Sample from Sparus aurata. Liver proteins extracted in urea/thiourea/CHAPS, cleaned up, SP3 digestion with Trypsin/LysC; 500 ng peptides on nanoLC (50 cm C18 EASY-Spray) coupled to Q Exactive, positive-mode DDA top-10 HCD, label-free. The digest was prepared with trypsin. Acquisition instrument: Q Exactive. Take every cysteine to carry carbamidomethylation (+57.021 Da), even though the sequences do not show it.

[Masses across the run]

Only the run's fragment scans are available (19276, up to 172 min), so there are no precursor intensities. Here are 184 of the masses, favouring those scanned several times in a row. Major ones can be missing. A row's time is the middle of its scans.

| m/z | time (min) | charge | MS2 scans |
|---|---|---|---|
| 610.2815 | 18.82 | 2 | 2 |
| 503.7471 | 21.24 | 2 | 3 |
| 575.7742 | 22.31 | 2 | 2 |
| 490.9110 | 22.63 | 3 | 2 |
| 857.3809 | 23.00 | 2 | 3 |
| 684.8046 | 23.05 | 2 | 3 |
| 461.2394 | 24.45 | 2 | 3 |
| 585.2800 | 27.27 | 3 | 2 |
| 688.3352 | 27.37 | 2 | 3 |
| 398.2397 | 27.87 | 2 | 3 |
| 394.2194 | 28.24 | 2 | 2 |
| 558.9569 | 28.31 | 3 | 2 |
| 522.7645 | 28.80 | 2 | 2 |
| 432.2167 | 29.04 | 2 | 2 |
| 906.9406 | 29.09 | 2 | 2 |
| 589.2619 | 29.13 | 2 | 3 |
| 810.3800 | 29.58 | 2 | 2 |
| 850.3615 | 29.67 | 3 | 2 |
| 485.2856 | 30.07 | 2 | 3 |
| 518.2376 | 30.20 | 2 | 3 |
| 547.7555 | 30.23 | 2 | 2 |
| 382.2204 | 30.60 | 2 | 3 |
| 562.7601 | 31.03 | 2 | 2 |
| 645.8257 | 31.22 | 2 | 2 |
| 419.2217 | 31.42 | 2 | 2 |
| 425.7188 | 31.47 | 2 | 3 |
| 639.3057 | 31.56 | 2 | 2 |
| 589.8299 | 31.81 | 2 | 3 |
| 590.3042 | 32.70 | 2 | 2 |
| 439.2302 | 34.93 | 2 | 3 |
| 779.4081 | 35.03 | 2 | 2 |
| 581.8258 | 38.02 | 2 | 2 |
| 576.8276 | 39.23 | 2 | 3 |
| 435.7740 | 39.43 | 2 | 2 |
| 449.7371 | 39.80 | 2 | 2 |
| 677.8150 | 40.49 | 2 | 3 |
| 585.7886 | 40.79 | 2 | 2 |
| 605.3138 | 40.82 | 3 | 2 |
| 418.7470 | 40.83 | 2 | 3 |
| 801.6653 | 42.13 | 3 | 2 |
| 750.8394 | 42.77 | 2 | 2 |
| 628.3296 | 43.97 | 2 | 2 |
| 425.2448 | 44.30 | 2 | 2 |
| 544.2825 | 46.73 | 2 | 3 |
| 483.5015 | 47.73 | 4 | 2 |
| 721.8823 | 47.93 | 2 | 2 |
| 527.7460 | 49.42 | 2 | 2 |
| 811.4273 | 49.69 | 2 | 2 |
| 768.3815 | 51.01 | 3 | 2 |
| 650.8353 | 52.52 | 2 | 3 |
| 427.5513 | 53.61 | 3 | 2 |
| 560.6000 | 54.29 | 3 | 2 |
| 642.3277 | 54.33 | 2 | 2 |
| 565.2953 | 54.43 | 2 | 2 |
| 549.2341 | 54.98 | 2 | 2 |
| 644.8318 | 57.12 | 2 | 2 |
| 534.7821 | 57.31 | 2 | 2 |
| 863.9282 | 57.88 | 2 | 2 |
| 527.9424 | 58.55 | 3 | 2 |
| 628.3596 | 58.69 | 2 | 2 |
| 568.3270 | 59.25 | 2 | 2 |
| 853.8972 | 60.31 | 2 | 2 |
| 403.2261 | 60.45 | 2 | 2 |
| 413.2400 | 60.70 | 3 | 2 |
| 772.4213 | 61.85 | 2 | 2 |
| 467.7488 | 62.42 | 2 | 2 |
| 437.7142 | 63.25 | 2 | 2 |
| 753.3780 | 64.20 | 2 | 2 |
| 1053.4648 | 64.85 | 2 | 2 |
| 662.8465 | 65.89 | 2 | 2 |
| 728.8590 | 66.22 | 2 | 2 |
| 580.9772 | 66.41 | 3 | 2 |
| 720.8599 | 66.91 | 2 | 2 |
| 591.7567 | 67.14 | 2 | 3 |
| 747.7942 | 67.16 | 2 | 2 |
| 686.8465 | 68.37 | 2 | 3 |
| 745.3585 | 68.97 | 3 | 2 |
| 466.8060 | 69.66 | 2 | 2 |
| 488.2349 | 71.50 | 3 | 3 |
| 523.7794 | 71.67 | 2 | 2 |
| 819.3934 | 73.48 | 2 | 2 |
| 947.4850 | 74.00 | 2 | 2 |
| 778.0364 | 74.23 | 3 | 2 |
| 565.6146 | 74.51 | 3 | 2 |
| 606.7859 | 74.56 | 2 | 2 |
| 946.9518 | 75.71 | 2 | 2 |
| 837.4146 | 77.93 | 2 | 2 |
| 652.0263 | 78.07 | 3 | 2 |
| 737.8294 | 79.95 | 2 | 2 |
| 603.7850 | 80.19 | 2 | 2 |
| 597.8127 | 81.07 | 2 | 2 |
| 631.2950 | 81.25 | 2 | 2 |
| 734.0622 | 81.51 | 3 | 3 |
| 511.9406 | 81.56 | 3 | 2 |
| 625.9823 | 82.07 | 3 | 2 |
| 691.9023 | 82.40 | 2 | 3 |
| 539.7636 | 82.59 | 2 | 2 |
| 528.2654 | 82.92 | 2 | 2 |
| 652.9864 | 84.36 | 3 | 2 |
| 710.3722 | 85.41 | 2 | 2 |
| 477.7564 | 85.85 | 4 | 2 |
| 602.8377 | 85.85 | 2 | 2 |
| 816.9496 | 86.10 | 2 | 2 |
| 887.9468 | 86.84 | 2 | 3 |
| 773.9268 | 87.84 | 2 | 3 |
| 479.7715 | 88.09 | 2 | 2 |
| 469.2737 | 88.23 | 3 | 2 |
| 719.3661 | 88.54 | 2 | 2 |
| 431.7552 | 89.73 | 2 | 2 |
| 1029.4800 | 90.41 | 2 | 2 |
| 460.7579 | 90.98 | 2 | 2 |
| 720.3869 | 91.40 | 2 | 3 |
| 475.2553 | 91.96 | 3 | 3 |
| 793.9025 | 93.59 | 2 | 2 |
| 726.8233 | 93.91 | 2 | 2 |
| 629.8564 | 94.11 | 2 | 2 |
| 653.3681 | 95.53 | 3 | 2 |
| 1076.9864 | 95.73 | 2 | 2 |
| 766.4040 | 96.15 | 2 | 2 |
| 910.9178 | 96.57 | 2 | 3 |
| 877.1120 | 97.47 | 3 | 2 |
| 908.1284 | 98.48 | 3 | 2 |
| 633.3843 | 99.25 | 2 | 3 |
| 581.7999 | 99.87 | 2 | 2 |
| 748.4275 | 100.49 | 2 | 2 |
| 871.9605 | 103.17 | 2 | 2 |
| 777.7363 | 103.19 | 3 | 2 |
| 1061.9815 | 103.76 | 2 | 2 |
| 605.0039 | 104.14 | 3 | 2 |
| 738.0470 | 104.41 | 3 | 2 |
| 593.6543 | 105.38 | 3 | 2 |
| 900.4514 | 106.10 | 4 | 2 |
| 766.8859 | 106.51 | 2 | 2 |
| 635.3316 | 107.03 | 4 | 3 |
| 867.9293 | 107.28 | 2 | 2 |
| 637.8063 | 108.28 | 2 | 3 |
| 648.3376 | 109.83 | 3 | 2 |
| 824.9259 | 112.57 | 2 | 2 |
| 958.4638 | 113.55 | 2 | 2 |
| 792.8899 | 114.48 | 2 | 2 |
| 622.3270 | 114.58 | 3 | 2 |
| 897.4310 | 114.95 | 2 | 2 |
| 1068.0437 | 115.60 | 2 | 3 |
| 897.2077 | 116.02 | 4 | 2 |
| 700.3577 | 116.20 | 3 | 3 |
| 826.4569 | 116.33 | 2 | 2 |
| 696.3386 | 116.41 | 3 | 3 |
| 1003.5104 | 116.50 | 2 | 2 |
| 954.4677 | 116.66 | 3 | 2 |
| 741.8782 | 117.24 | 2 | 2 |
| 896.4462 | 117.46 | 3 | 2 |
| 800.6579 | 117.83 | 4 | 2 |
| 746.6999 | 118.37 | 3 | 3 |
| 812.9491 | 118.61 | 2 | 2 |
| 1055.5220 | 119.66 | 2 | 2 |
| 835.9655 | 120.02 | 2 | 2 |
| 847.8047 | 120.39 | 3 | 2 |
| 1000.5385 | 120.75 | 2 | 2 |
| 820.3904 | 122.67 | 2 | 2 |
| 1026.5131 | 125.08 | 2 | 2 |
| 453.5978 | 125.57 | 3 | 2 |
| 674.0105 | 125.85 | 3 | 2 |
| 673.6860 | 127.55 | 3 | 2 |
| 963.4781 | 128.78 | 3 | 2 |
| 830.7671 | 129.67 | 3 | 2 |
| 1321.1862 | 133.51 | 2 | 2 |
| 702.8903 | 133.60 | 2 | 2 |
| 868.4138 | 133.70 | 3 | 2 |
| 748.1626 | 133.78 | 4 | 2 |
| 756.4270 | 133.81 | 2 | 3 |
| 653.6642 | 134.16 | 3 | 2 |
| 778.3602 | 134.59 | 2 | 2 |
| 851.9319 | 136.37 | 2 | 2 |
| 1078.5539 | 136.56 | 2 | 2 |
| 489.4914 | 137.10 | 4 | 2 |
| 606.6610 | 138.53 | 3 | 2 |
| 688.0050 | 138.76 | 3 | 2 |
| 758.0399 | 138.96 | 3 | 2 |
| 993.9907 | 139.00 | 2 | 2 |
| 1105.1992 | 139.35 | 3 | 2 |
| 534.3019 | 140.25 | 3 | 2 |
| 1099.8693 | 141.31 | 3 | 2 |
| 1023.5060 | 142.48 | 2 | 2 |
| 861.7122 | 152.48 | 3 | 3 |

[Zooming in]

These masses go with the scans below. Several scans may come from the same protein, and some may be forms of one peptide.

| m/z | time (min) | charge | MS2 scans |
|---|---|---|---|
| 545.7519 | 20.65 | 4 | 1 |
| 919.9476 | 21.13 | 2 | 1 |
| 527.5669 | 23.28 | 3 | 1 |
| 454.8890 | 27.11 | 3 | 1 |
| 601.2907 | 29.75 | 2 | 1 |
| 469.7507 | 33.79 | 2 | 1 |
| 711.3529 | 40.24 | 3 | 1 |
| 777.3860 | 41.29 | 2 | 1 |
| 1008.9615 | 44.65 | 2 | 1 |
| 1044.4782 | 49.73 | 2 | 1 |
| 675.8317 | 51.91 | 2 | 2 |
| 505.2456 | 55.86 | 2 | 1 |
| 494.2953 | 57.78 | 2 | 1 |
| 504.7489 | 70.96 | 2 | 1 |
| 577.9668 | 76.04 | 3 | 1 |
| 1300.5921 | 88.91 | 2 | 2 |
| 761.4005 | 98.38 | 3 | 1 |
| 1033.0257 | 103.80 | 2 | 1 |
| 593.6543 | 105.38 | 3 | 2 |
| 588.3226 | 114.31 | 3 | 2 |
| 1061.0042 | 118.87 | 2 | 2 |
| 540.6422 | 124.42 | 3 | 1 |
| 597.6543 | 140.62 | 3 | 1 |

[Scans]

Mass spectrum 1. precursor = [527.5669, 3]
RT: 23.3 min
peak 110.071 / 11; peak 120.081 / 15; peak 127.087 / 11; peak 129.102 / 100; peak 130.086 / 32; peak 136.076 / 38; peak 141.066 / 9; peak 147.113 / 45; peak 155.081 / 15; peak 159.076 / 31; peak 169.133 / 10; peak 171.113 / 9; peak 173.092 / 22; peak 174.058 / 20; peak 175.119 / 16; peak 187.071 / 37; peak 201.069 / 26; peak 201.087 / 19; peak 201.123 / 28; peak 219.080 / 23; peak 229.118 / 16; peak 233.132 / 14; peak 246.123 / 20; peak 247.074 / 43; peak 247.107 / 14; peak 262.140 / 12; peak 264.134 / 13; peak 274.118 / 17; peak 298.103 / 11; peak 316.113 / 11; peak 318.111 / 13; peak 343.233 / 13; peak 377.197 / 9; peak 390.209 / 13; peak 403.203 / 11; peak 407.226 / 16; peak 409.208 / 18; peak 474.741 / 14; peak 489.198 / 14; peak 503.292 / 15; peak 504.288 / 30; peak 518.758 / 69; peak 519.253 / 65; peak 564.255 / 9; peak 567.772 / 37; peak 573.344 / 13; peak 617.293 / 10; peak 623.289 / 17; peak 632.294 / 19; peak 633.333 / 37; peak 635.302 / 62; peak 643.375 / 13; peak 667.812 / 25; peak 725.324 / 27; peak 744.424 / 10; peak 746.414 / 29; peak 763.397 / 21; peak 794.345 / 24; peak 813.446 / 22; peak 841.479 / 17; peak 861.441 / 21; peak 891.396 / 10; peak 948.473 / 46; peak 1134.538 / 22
Putative peptide: MDAEGESDLENSRK
Conf.: 0.99
Peak labels:
| m/z | ion |
|---|---|
| 129.102 | y1-18 |
| 948.473 | y8 |
| 147.113 | y1 |
| 247.074 | b2 |
| 633.333 | y5 |
| 567.772 | y10^2 |
| 130.086 | y1-17 |
| 504.288 | y4 |
| 746.414 | y6 |
| 725.324 | y13^2 |
| 667.812 | y12^2 |
| 219.080 | a2 |
| 1134.538 | y10 |
| 861.441 | y7 |
| 632.294 | y11^2 |
| 623.289 | y11-18^2 |
| 474.741 | y8^2 |
| 318.111 | b3 |
| 316.113 | int DAE |
| 298.103 | int DAE-18 |

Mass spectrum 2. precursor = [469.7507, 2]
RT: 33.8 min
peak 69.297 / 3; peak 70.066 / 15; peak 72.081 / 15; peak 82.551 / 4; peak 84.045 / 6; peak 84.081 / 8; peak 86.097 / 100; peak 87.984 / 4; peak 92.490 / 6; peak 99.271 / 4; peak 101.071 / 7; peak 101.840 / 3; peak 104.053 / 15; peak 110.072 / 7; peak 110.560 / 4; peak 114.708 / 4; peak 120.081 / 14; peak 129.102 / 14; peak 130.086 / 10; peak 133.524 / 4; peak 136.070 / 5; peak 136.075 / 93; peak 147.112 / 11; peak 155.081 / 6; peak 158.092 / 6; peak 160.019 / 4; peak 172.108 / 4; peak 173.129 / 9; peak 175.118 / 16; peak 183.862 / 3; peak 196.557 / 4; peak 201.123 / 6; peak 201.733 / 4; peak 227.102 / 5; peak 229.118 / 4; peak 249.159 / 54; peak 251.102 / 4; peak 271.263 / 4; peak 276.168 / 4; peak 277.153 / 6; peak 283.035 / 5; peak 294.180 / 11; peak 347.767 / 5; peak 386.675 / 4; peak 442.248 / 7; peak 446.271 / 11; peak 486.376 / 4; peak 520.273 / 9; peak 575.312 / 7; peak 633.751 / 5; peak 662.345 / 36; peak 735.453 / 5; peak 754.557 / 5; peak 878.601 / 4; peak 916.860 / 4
Putative peptide: LYSESLAR
Conf.: 0.55
Peak labels:
| m/z | ion |
|---|---|
| 86.097 | imm. L/I |
| 136.075 | imm. Y |
| 249.159 | a2 |
| 662.345 | y6 |
| 175.118 | y1 |
| 446.271 | y4 |
| 173.129 | int SL-28 |
| 575.312 | y5 |
| 277.153 | b2 |
| 84.045 | imm. E-18 |
| 158.092 | y1-17 |
| 201.123 | int SL |
| 251.102 | int YS |

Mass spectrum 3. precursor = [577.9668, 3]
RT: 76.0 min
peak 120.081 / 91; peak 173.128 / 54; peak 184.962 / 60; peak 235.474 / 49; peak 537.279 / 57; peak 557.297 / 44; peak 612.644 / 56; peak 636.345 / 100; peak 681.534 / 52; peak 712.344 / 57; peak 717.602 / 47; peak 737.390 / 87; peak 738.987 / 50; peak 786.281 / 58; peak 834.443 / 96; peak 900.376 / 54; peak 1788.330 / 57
Putative peptide: KPGDWGAVSPTVQSFR
Conf.: 0.90
Peak labels:
| m/z | ion |
|---|---|
| 636.345 | y5 |
| 834.443 | y7 |
| 120.081 | imm. F |
| 737.390 | y6 |
| 712.344 | b7 |
| 537.279 | y4 |

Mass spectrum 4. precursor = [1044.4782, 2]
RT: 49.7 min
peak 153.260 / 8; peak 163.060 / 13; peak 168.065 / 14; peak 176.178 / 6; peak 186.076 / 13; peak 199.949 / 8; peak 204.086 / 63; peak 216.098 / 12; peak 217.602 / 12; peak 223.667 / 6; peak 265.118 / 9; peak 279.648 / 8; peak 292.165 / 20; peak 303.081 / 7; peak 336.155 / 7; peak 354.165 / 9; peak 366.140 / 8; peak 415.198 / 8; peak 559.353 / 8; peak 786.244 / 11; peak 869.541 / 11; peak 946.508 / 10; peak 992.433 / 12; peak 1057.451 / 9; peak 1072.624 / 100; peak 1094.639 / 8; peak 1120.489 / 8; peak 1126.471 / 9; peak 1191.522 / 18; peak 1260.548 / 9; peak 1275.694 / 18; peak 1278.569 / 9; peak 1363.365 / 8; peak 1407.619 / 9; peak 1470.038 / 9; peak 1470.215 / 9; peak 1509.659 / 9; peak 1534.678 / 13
Putative peptide: GEYKPSGSADQASQQSLYTA
Conf.: 0.90
Peak labels:
| m/z | ion |
|---|---|
| 1191.522 | b12 |
| 1534.678 | b15 |
| 992.433 | b10 |
| 1278.569 | b13 |
| 1260.548 | b13-18 |
| 354.165 | y3 |
| 1120.489 | b11 |
| 336.155 | y3-18 |

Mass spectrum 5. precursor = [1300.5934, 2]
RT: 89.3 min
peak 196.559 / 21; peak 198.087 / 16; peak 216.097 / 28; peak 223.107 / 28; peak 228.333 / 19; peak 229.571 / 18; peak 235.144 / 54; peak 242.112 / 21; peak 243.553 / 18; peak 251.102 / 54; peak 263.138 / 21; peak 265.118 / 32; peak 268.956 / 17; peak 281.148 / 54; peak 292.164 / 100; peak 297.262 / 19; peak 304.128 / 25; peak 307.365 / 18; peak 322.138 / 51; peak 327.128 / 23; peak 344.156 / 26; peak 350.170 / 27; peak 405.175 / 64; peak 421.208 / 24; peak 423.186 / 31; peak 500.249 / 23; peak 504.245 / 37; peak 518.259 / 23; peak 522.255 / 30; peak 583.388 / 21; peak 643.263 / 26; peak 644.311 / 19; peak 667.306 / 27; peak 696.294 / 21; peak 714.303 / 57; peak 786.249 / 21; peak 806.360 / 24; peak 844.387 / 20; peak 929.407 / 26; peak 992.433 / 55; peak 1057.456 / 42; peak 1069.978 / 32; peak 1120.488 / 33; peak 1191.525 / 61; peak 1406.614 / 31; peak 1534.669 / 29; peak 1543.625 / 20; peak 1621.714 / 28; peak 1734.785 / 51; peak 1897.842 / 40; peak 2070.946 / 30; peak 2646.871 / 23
Against scan 4, this peptide measures about 512.23 Da heavier. Recurring here: that scan's b10, b11, b12 and b15.
Putative peptide: GEYKPSGSADQASQQSLYTASYVY
Conf.: 0.90
Peak labels:
| m/z | ion |
|---|---|
| 1191.525 | b12 |
| 992.433 | b10 |
| 281.148 | y2 |
| 322.138 | a3 |
| 1734.785 | b17 |
| 1897.842 | b18 |
| 1120.488 | b11 |
| 1069.978 | b21-18^2 |
| 423.186 | int YTAS |
| 1406.614 | b14 |
| 1534.669 | b15 |
| 216.097 | int GSA |
| 1621.714 | b16 |
| 350.170 | int SYV |
| 344.156 | int SQQ |
| 806.360 | b8 |
| 421.208 | int EYK |
| 518.259 | int EYKP |
| 263.138 | y2-18 |
| 242.112 | int PSG |
| 198.087 | int GSA-18 |

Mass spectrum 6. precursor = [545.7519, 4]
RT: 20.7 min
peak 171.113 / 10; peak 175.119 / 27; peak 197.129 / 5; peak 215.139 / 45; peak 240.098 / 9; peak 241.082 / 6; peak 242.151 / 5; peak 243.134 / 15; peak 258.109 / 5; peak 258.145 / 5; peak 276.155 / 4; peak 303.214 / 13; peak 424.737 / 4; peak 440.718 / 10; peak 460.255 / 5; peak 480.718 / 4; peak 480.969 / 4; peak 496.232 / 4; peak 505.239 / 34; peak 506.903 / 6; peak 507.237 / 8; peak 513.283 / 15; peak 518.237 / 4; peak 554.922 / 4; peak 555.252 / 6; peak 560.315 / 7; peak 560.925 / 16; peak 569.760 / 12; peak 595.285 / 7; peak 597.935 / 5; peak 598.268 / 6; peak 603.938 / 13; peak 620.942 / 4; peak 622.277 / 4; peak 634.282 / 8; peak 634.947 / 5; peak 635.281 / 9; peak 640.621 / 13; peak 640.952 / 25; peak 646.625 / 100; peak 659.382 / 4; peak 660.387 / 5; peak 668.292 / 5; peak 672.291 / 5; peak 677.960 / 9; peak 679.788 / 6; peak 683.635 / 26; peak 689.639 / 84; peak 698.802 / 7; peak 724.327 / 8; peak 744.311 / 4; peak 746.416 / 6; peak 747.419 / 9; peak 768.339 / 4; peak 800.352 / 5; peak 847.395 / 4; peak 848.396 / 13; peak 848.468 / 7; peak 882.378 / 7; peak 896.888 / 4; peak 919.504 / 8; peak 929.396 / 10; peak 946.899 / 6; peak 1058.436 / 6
Putative peptide: LEQEQREEEEREYQER
Conf.: 0.99
Peak labels:
| m/z | ion |
|---|---|
| 646.625 | y14^3 |
| 689.639 | y15^3 |
| 215.139 | a2 |
| 505.239 | y7^2 |
| 175.119 | y1 |
| 560.925 | y12^3 |
| 243.134 | b2 |
| 603.938 | y13^3 |
| 569.760 | y8^2 |
| 440.718 | y6^2 |
| 240.098 | int EQ-18 |
| 724.327 | y5 |
| 634.282 | y9^2 |
| 595.285 | y4 |
| 698.802 | y10^2 |
| 258.109 | int EQ |
| 896.888 | y13-17^2 |
| 496.232 | y7-18^2 |
| 518.237 | y11^3 |
| 768.339 | y11-17^2 |

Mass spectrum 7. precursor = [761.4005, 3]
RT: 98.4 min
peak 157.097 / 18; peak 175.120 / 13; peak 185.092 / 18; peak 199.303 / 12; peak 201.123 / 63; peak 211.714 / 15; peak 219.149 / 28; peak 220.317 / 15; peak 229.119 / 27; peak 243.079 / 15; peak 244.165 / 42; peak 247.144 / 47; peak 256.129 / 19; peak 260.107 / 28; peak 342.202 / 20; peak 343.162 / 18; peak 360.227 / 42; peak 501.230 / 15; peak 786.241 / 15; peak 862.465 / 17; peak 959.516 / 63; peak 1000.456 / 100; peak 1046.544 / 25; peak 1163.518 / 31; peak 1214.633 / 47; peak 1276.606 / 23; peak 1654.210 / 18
Putative peptide: DIISPSLSPSAPASPTPTSTLSR
Conf.: 0.90
Peak labels:
| m/z | ion |
|---|---|
| 201.123 | a2 |
| 959.516 | y9 |
| 1214.633 | y12 |
| 229.119 | b2 |
| 1046.544 | y10 |
| 342.202 | b3 |
| 256.129 | int PSA |
| 343.162 | int SPSA |
| 862.465 | y8 |
| 175.120 | y1 |

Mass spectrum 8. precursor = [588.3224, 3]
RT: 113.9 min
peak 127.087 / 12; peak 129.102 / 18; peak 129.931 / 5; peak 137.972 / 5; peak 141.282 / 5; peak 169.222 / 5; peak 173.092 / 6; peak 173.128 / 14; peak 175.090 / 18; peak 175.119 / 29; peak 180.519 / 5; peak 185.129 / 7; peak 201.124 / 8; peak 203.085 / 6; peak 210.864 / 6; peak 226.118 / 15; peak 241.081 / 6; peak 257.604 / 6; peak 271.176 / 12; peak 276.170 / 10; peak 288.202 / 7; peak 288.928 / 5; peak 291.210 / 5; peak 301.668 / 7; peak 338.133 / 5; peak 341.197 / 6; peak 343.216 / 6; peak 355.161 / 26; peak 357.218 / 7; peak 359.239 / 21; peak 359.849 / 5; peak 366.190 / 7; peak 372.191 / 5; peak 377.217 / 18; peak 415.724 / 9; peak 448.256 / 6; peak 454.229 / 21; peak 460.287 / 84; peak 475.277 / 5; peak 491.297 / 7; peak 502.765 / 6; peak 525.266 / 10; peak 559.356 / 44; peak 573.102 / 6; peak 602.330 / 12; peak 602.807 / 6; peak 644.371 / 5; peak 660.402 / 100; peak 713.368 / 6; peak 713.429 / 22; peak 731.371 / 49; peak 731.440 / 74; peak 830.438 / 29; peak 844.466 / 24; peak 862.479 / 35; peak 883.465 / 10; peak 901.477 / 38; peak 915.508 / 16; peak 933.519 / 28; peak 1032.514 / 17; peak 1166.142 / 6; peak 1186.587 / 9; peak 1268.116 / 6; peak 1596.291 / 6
Putative peptide: KFTPQEVAMATVTALR
Conf.: 0.99
Peak labels:
| m/z | ion |
|---|---|
| 660.402 | y6 |
| 460.287 | y4 |
| 731.440 | y7 |
| 731.371 | b6 |
| 559.356 | y5 |
| 901.477 | b8 |
| 862.479 | y8 |
| 175.119 | y1 |
| 830.438 | b7 |
| 933.519 | y9 |
| 355.161 | int PQE |
| 844.466 | y8-18 |
| 713.429 | y7-18 |
| 359.239 | y3 |
| 454.229 | int PQEV |
| 377.217 | b3 |
| 175.090 | int AM-28 |
| 1032.514 | b9 |
| 915.508 | y9-18 |
| 226.118 | int PQ |
| 173.128 | int TV-28 |
| 602.330 | b5 |
| 271.176 | y2-17 |
| 525.266 | int PQEVA |
| 276.170 | b2 |
| 883.465 | b8-18 |
| 415.724 | b7^2 |
| 1186.587 | b11-18 |
| 201.124 | int TV |
| 301.668 | b5^2 |
| 366.190 | b6^2 |
| 288.202 | y2 |
| 185.129 | int AL |
| 357.218 | y7-18^2 |
| 203.085 | int AM |
| 602.807 | b11^2 |
| 173.092 | int AT |

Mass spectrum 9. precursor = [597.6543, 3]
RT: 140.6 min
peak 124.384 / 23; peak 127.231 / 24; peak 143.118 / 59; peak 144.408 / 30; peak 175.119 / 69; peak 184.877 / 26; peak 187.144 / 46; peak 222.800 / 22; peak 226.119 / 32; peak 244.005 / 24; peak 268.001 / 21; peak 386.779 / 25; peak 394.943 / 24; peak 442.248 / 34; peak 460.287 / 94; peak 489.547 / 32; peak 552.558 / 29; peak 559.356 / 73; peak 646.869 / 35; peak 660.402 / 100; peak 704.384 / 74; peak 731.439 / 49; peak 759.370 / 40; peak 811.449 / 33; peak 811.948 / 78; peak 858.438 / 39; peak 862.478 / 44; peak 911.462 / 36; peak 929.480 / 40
Against scan 8, this peptide measures about 28.00 Da heavier. Shared peaks include that scan's y1, y4, y5, y6, y7 and y8. Moved by the same mass: that scan's b6 to 759.370, b7 to 858.438, b8 to 929.480.
Putative peptide: (+27.99)-KFTPQEVAMATVTALR
Conf.: 0.75
Peak labels:
| m/z | ion |
|---|---|
| 660.402 | y6 |
| 460.287 | y4 |
| 559.356 | y5 |
| 175.119 | y1 |
| 731.439 | y7 |
| 862.478 | y8 |
| 929.480 | b8 |
| 759.370 | b6 |
| 858.438 | b7 |
| 911.462 | b8-18 |
| 226.119 | int PQ |

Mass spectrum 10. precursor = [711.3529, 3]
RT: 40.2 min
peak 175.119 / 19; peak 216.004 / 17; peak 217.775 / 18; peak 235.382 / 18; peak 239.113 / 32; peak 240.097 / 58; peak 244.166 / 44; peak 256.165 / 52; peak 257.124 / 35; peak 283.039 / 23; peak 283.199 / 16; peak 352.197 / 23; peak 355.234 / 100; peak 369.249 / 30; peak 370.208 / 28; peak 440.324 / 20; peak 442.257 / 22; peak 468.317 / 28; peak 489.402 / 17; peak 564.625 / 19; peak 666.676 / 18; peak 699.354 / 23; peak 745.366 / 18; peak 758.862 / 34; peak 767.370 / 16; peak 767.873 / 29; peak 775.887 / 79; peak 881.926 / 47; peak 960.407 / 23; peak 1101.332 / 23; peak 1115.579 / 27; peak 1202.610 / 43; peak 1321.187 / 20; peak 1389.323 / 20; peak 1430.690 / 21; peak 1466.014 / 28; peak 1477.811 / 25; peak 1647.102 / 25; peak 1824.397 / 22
Putative peptide: QQIPDPNHSQTLNQEVQR
Conf.: 0.90
Peak labels:
| m/z | ion |
|---|---|
| 775.887 | y13^2 |
| 240.097 | b2-17 |
| 881.926 | y15^2 |
| 1202.610 | y10 |
| 257.124 | b2 |
| 239.113 | b2-18 |
| 767.873 | y13-17^2 iso1 |
| 370.208 | b3 |
| 1115.579 | y9 |
| 352.197 | b3-18 |
| 175.119 | y1 |
| 767.370 | y13-17^2 |

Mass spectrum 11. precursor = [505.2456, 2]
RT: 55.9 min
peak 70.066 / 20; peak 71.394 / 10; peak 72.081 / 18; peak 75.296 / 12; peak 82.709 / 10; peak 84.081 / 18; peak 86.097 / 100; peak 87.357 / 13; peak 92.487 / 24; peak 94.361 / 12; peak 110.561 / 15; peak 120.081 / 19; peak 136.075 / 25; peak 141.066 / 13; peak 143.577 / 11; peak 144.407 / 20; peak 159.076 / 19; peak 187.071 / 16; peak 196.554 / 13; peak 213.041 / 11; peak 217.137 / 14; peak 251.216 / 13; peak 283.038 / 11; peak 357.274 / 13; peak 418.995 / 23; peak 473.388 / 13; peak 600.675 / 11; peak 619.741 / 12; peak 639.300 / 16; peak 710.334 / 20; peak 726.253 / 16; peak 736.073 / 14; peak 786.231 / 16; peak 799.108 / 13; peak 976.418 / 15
Putative peptide: ADLAEEFSK
Conf.: 0.90
Peak labels:
| m/z | ion |
|---|---|
| 86.097 | imm. L/I |
| 710.334 | y6 |
| 120.081 | imm. F |
| 159.076 | a2 |
| 84.081 | imm. K-17 |
| 187.071 | b2 |
| 639.300 | y5 |

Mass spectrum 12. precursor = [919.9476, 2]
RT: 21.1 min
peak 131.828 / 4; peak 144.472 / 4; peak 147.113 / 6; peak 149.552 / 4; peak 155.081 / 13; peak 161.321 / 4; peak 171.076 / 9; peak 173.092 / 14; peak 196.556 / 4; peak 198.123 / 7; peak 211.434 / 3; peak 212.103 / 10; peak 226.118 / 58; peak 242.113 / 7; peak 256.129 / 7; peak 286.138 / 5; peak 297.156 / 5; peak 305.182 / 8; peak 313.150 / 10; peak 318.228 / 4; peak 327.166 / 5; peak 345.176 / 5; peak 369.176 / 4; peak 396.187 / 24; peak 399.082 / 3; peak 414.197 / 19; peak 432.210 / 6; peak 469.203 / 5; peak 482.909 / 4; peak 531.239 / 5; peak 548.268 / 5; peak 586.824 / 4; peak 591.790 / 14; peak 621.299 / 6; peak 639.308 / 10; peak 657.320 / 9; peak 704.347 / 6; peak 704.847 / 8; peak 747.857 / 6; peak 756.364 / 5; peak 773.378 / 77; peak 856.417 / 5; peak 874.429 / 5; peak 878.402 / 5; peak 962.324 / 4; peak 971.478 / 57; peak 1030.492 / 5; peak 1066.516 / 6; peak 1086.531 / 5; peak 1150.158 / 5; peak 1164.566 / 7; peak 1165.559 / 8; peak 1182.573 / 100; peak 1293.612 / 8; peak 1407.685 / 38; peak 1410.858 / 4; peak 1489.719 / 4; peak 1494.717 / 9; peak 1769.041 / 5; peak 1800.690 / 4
Putative peptide: ATATSPQPNPTPQQN(+0.98)GTK
Conf.: 0.98
Peak labels:
| m/z | ion |
|---|---|
| 1182.573 | y11 |
| 773.378 | y7 |
| 226.118 | b3-18 |
| 971.478 | y9 |
| 1407.685 | y13 |
| 414.197 | b5-18 |
| 591.790 | y11^2 |
| 173.092 | b2 |
| 155.081 | b2-18 |
| 313.150 | int SPQ |
| 639.308 | b7-18 |
| 212.103 | int PN |
| 657.320 | b7 |
| 1494.717 | y14 |
| 1165.559 | y11-18 iso1 |
| 1293.612 | y12-17 |
| 704.847 | y13^2 iso1 |
| 305.182 | y3 |
| 1164.566 | y11-18 |
| 432.210 | b5 |
| 147.113 | y1 |
| 747.857 | y14^2 |
| 704.347 | y13^2 |
| 1066.516 | b11 |
| 327.166 | b4-18 |
| 856.417 | y8-18 |
| 345.176 | b4 |
| 874.429 | y8 |
| 286.138 | int TSP |
| 531.239 | y5-17 |
| 469.203 | int PQQN(+0.98) |
| 548.268 | y5 |

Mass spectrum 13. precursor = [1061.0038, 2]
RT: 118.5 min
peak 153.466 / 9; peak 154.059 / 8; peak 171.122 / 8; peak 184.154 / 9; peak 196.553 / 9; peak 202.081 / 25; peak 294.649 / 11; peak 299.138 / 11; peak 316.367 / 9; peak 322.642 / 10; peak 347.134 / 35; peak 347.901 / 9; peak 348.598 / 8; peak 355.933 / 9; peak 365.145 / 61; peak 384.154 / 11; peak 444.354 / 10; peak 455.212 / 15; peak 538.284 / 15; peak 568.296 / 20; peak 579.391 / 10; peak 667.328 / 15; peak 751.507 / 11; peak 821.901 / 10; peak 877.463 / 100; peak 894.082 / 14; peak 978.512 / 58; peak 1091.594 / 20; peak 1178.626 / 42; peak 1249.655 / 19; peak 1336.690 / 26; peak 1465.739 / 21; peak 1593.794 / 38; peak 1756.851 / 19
Putative peptide: NSYYGAESASITPLEDLYK
Conf.: 0.99
Peak labels:
| m/z | ion |
|---|---|
| 877.463 | y7 |
| 365.145 | b3 |
| 978.512 | y8 |
| 1178.626 | y10 |
| 1593.794 | y15 |
| 347.134 | b3-18 |
| 1336.690 | y12 |
| 202.081 | b2 |
| 1465.739 | y13 |
| 1091.594 | y9 |
| 568.296 | int PLEDL |
| 1756.851 | y16 |
| 1249.655 | y11 |
| 538.284 | y4 |
| 455.212 | int PLED |
| 667.328 | y5 |
| 384.154 | int YYG |

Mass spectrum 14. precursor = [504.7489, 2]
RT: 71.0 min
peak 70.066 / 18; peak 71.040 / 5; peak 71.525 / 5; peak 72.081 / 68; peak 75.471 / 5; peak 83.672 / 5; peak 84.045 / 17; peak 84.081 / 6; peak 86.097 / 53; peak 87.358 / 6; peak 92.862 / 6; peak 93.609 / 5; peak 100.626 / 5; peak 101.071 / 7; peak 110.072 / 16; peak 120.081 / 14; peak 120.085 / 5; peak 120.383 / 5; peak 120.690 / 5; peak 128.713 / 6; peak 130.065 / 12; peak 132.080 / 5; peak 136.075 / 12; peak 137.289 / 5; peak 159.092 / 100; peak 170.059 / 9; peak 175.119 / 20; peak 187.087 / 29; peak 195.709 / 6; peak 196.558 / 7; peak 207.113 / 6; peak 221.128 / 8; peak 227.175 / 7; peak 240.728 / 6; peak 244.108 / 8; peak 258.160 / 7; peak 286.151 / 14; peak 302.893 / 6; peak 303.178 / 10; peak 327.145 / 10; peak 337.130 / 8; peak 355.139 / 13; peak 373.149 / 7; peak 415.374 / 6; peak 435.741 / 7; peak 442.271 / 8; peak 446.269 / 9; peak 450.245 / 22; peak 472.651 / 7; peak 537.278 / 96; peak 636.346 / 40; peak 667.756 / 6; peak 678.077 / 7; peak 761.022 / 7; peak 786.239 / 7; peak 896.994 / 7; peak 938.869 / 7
Putative peptide: EGWVSFQR
Conf.: 0.99
Peak labels:
| m/z | ion |
|---|---|
| 159.092 | imm. W |
| 537.278 | y4 |
| 72.081 | imm. V |
| 636.346 | y5 |
| 450.245 | y3 |
| 175.119 | y1 |
| 84.045 | imm. E-18 |
| 120.081 | imm. F |
| 286.151 | y2-17 |
| 355.139 | b3-18 |
| 303.178 | y2 |
| 244.108 | int GW |
| 373.149 | b3 |
| 101.071 | imm. Q |

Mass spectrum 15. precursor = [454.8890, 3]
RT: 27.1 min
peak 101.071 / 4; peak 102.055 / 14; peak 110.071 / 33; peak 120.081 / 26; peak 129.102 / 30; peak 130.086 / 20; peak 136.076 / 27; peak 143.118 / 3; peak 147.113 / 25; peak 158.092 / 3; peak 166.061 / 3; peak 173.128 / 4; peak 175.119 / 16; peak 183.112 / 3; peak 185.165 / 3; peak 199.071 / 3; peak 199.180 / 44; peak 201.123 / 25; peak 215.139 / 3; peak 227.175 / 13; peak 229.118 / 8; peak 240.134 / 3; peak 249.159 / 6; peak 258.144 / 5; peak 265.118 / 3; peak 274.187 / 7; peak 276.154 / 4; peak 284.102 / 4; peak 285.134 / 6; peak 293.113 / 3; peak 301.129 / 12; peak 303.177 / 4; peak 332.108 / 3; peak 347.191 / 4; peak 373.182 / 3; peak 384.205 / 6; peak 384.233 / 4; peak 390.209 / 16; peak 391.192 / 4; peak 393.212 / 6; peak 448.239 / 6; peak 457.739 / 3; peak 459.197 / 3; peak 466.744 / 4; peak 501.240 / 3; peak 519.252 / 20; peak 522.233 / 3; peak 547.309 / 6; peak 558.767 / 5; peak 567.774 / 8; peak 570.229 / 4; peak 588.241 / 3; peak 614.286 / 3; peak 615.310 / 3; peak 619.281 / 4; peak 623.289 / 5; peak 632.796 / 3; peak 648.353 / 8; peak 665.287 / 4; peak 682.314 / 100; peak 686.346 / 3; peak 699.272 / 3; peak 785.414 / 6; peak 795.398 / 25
Putative peptide: VESDFHTVTAEK
Conf.: 0.99
Peak labels:
| m/z | ion |
|---|---|
| 110.071 | imm. H |
| 129.102 | y1-18 |
| 120.081 | imm. F |
| 201.123 | a2 |
| 147.113 | y1 |
| 130.086 | y1-17 |
| 102.055 | imm. E |
| 648.353 | y6 |
| 229.118 | b2 |
| 567.774 | y10^2 |
| 448.239 | y4 |
| 547.309 | y5 |
| 785.414 | y7 |
| 393.212 | y7^2 |
| 384.205 | y7-18^2 |
| 623.289 | y11-18^2 |
| 258.144 | y2-18 |
| 558.767 | y10-18^2 |
| 466.744 | y8^2 |
| 347.191 | y3 |
| 276.154 | y2 |
| 332.108 | int ESD |
| 457.739 | y8-18^2 |
Likely co-fragmented peptide: ILYESQR [z=2] - y1 175.119, b2 227.175, y2 303.177, y3 390.209, y4 519.252, y5 682.314, y6 795.398

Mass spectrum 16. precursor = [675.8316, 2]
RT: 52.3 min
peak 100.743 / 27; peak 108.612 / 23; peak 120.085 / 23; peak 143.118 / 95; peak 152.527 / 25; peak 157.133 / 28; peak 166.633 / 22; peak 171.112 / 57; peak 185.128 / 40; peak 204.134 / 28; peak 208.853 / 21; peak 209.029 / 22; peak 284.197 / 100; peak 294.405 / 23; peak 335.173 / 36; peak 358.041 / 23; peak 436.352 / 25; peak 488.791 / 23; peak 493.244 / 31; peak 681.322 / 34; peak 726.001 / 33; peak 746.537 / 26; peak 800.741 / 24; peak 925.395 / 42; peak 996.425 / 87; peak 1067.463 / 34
Putative peptide: GILAADESTGTMGK
Conf.: 0.98
Peak labels:
| m/z | ion |
|---|---|
| 284.197 | b3 |
| 143.118 | a2 |
| 996.425 | y10 |
| 171.112 | b2 |
| 925.395 | y9 |
| 185.128 | int LA |
| 335.173 | y3 |
| 681.322 | y7 |
| 1067.463 | y11 |
| 493.244 | y5 |
| 157.133 | int LA-28 |
| 204.134 | y2 |

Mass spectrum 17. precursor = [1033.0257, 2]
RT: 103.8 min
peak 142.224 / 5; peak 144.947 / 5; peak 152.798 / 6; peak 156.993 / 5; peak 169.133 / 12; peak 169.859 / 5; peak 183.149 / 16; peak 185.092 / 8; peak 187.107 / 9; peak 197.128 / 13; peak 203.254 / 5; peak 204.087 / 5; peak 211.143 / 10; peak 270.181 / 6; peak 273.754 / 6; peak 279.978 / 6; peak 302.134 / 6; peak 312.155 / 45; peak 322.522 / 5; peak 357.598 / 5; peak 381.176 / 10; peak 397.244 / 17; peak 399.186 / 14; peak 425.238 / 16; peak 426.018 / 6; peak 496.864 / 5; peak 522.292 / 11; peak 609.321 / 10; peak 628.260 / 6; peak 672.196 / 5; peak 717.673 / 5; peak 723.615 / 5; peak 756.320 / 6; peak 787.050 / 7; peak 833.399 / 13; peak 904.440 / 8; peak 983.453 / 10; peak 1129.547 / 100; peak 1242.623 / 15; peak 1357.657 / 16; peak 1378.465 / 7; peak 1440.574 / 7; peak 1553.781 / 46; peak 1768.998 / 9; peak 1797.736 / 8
Putative peptide: DVSPLPVDIPQATDDQVQK
Conf.: 0.99
Peak labels:
| m/z | ion |
|---|---|
| 1129.547 | y10 |
| 1553.781 | y14 |
| 312.155 | int PVD |
| 397.244 | int VSPL |
| 425.238 | int LPVD |
| 183.149 | int PL-28 |
| 1357.657 | y12 |
| 1242.623 | y11 |
| 399.186 | b4 |
| 833.399 | y7 |
| 197.128 | int PV |
| 169.133 | int PV-28 |
| 522.292 | int PLPVD |
| 211.143 | int PL |
| 381.176 | b4-18 |
| 609.321 | b6 |
| 187.107 | a2 |
| 904.440 | y8 |
| 185.092 | int SP |
| 302.134 | b3 |
| 628.260 | int PQATDD |

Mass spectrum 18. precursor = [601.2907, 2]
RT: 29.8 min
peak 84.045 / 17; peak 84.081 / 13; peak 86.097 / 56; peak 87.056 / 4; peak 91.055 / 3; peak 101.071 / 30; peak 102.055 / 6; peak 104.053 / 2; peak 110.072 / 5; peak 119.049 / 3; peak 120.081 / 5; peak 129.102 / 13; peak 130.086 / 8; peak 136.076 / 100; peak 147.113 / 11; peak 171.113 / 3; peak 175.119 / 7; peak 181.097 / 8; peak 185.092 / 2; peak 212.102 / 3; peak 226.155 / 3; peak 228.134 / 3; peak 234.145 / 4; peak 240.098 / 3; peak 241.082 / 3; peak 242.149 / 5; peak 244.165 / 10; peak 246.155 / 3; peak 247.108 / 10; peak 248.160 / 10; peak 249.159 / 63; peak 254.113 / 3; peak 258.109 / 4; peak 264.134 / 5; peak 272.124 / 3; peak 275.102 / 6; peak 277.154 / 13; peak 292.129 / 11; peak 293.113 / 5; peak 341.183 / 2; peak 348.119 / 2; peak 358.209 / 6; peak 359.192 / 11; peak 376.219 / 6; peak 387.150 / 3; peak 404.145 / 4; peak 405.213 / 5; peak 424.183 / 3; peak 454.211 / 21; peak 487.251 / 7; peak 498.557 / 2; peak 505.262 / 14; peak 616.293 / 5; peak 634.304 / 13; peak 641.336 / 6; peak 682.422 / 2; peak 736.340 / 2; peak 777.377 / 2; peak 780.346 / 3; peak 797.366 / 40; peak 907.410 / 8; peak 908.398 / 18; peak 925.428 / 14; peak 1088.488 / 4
Putative peptide: LYQYEEQTK
Conf.: 0.99
Peak labels:
| m/z | ion |
|---|---|
| 136.076 | imm. Y |
| 249.159 | a2 |
| 86.097 | imm. L/I |
| 797.366 | y6 |
| 101.071 | imm. Q |
| 454.211 | y7-18^2 |
| 908.398 | y7-17 |
| 84.045 | imm. E-18 |
| 925.428 | y7 |
| 505.262 | y4 |
| 277.154 | b2 |
| 84.081 | imm. K-17 |
| 129.102 | y1-18 |
| 634.304 | y5 |
| 292.129 | int YQ |
| 359.192 | y3-17 |
| 147.113 | y1 |
| 248.160 | y2 |
| 907.410 | y7-18 |
| 130.086 | y1-17 |
| 487.251 | y4-18 |
| 376.219 | y3 |
| 358.209 | y3-18 |
| 102.055 | imm. E |
| 275.102 | int YE-18 |
| 616.293 | y5-18 |
| 293.113 | int YE |
| 264.134 | int YQ-28 |
| 405.213 | b3 |
| 258.109 | int EQ |
| 1088.488 | y8 |
| 240.098 | int EQ-18 |
| 387.150 | int EEQ |
| 780.346 | y6-17 |

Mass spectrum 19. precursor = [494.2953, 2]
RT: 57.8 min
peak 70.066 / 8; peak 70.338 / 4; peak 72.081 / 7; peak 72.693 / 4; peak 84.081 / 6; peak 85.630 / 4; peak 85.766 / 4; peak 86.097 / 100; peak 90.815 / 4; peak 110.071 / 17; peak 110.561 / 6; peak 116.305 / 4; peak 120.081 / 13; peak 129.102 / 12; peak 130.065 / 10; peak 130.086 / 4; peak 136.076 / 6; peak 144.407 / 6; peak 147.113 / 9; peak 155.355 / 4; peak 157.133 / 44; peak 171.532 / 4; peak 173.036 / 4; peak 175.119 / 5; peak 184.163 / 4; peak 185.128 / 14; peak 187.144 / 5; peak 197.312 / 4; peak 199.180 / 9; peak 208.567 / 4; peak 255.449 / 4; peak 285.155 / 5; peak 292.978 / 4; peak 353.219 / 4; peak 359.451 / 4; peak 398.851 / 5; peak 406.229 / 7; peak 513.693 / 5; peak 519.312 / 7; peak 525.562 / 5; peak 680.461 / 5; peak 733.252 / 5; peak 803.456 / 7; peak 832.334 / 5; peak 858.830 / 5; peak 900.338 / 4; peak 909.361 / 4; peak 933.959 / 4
Putative peptide: ALGNLISATK
Conf.: 0.90
Peak labels:
| m/z | ion |
|---|---|
| 86.097 | imm. L/I |
| 157.133 | a2 |
| 185.128 | b2 |
| 129.102 | y1-18 |
| 147.113 | y1 |
| 519.312 | y5 |
| 803.456 | y8 |
| 406.229 | y4 |
| 84.081 | imm. K-17 |
| 285.155 | int LGN |
| 130.086 | y1-17 |

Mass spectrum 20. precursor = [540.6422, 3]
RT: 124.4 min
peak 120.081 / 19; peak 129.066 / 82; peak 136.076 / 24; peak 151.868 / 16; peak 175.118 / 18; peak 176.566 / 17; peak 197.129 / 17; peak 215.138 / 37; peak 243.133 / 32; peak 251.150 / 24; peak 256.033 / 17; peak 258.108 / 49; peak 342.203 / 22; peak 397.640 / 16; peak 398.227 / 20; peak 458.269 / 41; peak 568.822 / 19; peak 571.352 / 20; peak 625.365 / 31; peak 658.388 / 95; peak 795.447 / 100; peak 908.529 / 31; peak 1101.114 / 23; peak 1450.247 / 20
Putative peptide: GAEILEVLHSLPSVR
Conf.: 0.99
Peak labels:
| m/z | ion |
|---|---|
| 795.447 | y7 |
| 658.388 | y6 |
| 129.066 | b2 |
| 258.108 | b3 |
| 458.269 | y4 |
| 215.138 | int EI-28 |
| 243.133 | int EI |
| 625.365 | y11^2 |
| 908.529 | y8 |
| 251.150 | int LH |
| 342.203 | int LEV |
| 571.352 | y5 |
| 398.227 | y7^2 |
| 568.822 | y10^2 |
| 175.118 | y1 |

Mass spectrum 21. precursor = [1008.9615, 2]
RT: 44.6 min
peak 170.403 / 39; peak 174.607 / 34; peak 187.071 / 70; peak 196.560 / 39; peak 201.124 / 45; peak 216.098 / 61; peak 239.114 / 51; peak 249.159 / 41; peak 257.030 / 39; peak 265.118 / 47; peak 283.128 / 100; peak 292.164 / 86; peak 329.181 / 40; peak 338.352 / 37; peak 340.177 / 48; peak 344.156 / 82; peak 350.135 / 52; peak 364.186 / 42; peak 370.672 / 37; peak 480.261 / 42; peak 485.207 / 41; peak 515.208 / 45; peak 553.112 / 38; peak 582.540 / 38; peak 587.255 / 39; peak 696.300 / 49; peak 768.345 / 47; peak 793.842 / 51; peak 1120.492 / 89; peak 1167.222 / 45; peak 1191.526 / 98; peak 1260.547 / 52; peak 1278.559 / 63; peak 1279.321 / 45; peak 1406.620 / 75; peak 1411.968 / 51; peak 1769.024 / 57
Relative to scan 4, the neutral mass is about 71.03 Da lighter. Recurring here: that scan's b11, b12 and b13. Shifted by that mass: that scan's y3 to 283.128 (y2 here).
Putative peptide: GEYKPSGSADQASQQSLYT
Conf.: 0.90
Peak labels:
| m/z | ion |
|---|---|
| 283.128 | y2 |
| 1191.526 | b12 |
| 1120.492 | b11 |
| 344.156 | int SQQ |
| 1406.620 | b14 |
| 187.071 | b2 |
| 1278.559 | b13 |
| 216.098 | int GSA |
| 350.135 | b3 |
| 1260.547 | b13-18 |
| 265.118 | y2-18 |
| 515.208 | int PSGSAD |
| 364.186 | int SLY |
| 329.181 | int QSL |

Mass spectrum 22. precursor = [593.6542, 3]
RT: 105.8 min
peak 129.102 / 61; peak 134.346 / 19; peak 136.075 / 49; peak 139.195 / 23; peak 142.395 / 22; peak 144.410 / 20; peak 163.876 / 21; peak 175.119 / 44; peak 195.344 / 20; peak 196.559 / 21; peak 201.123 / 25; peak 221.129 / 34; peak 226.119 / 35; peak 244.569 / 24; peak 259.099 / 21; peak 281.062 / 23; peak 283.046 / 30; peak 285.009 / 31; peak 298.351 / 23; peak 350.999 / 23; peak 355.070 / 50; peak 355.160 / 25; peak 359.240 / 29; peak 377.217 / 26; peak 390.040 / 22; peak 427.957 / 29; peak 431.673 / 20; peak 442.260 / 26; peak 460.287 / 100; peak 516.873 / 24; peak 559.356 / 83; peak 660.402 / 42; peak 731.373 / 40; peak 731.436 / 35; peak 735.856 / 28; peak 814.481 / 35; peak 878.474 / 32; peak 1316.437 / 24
Relative to scan 8, this peptide measures about 16.00 Da heavier. Recurring here: that scan's b3, b6, y1, y3, y4, y5, y6 and y7. Moved by the same mass: that scan's y8 to 878.474.
Putative peptide: KFTPQEVAM(+15.99)ATVTALR
Conf.: 0.99
Peak labels:
| m/z | ion |
|---|---|
| 460.287 | y4 |
| 559.356 | y5 |
| 175.119 | y1 |
| 660.402 | y6 |
| 731.373 | b6 |
| 731.436 | y7 |
| 814.481 | y8-64 |
| 878.474 | y8 |
| 359.240 | y3 |
| 377.217 | b3 |
| 355.160 | int PQE |

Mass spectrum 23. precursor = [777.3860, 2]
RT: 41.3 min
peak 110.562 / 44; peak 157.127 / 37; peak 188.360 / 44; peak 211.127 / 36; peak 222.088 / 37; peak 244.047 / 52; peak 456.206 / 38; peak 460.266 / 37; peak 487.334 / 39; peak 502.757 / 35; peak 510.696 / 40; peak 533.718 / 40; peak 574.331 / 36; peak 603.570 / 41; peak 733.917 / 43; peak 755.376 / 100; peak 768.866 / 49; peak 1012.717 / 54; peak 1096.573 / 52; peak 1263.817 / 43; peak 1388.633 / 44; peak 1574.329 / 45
Putative peptide: NTQNDLLHSENIR
Conf.: 0.60
Peak labels:
| m/z | ion |
|---|---|
| 755.376 | y6 |
| 1096.573 | y9 |
| 768.866 | precursor-17^2 |

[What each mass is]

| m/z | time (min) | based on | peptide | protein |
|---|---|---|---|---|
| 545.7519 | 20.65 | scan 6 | LEQEQREEEEREYQER | EIF3A |
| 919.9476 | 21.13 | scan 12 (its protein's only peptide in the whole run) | ATATSPQPNPTPQQN(+0.98)GTK | tomm34 (rests on one peptide) |
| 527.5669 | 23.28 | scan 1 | MDAEGESDLENSRK | TLN1 |
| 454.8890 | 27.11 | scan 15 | VESDFHTVTAEK | Si:dkey-12e7.4 (A0A671TX44) |
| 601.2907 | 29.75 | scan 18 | LYQYEEQTK | EZR |
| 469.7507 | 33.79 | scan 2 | LYSESLAR (uncertain) | GDI2, if the peptide is right |
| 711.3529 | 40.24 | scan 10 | QQIPDPNHSQTLNQEVQR | cgn |
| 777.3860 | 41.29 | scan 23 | NTQNDLLHSENIR (uncertain) | EZR, if the peptide is right |
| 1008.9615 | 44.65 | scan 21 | GEYKPSGSADQASQQSLYT | aldob |
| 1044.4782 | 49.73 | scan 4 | GEYKPSGSADQASQQSLYTA | aldob |
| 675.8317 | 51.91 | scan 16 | GILAADESTGTMGK | aldob |
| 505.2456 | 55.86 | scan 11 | ADLAEEFSK | ube2l3a |
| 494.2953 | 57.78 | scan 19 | ALGNLISATK | TLN1 |
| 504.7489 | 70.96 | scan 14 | EGWVSFQR | Asialoglycoprotein receptor-like 1 (A0A671X8R6) |
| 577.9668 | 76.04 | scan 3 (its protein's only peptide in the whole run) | KPGDWGAVSPTVQSFR | CRYGS (rests on one peptide) |
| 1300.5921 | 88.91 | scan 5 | GEYKPSGSADQASQQSLYTASYVY | aldob |
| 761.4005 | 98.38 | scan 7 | DIISPSLSPSAPASPTPTSTLSR | CAVIN2 |
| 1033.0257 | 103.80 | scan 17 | DVSPLPVDIPQATDDQVQK | ILVBL |
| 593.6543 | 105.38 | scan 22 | KFTPQEVAM(+15.99)ATVTALR | aldob |
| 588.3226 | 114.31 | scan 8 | KFTPQEVAMATVTALR | aldob |
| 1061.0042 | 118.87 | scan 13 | NSYYGAESASITPLEDLYK | GDI2 |
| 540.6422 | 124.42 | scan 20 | GAEILEVLHSLPSVR | PSMD6 |
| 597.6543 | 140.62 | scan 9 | (+27.99)-KFTPQEVAMATVTALR (uncertain) | aldob, if the peptide is right |

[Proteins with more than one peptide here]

- Scans 1 and 19: 2 peptides of Talin 1 (TLN1, A0A671YDV1). These scans cover residues 845-858 and 2091-2100 of its 2544 residues.
- Scans 4, 5, 8, 16, 21 and 22: 5 peptides of Fructose-bisphosphate aldolase B (aldob, P53447). These scans cover residues 29-42, 243-258 and 341-364 of its 364 residues. Scan 9 may belong here too.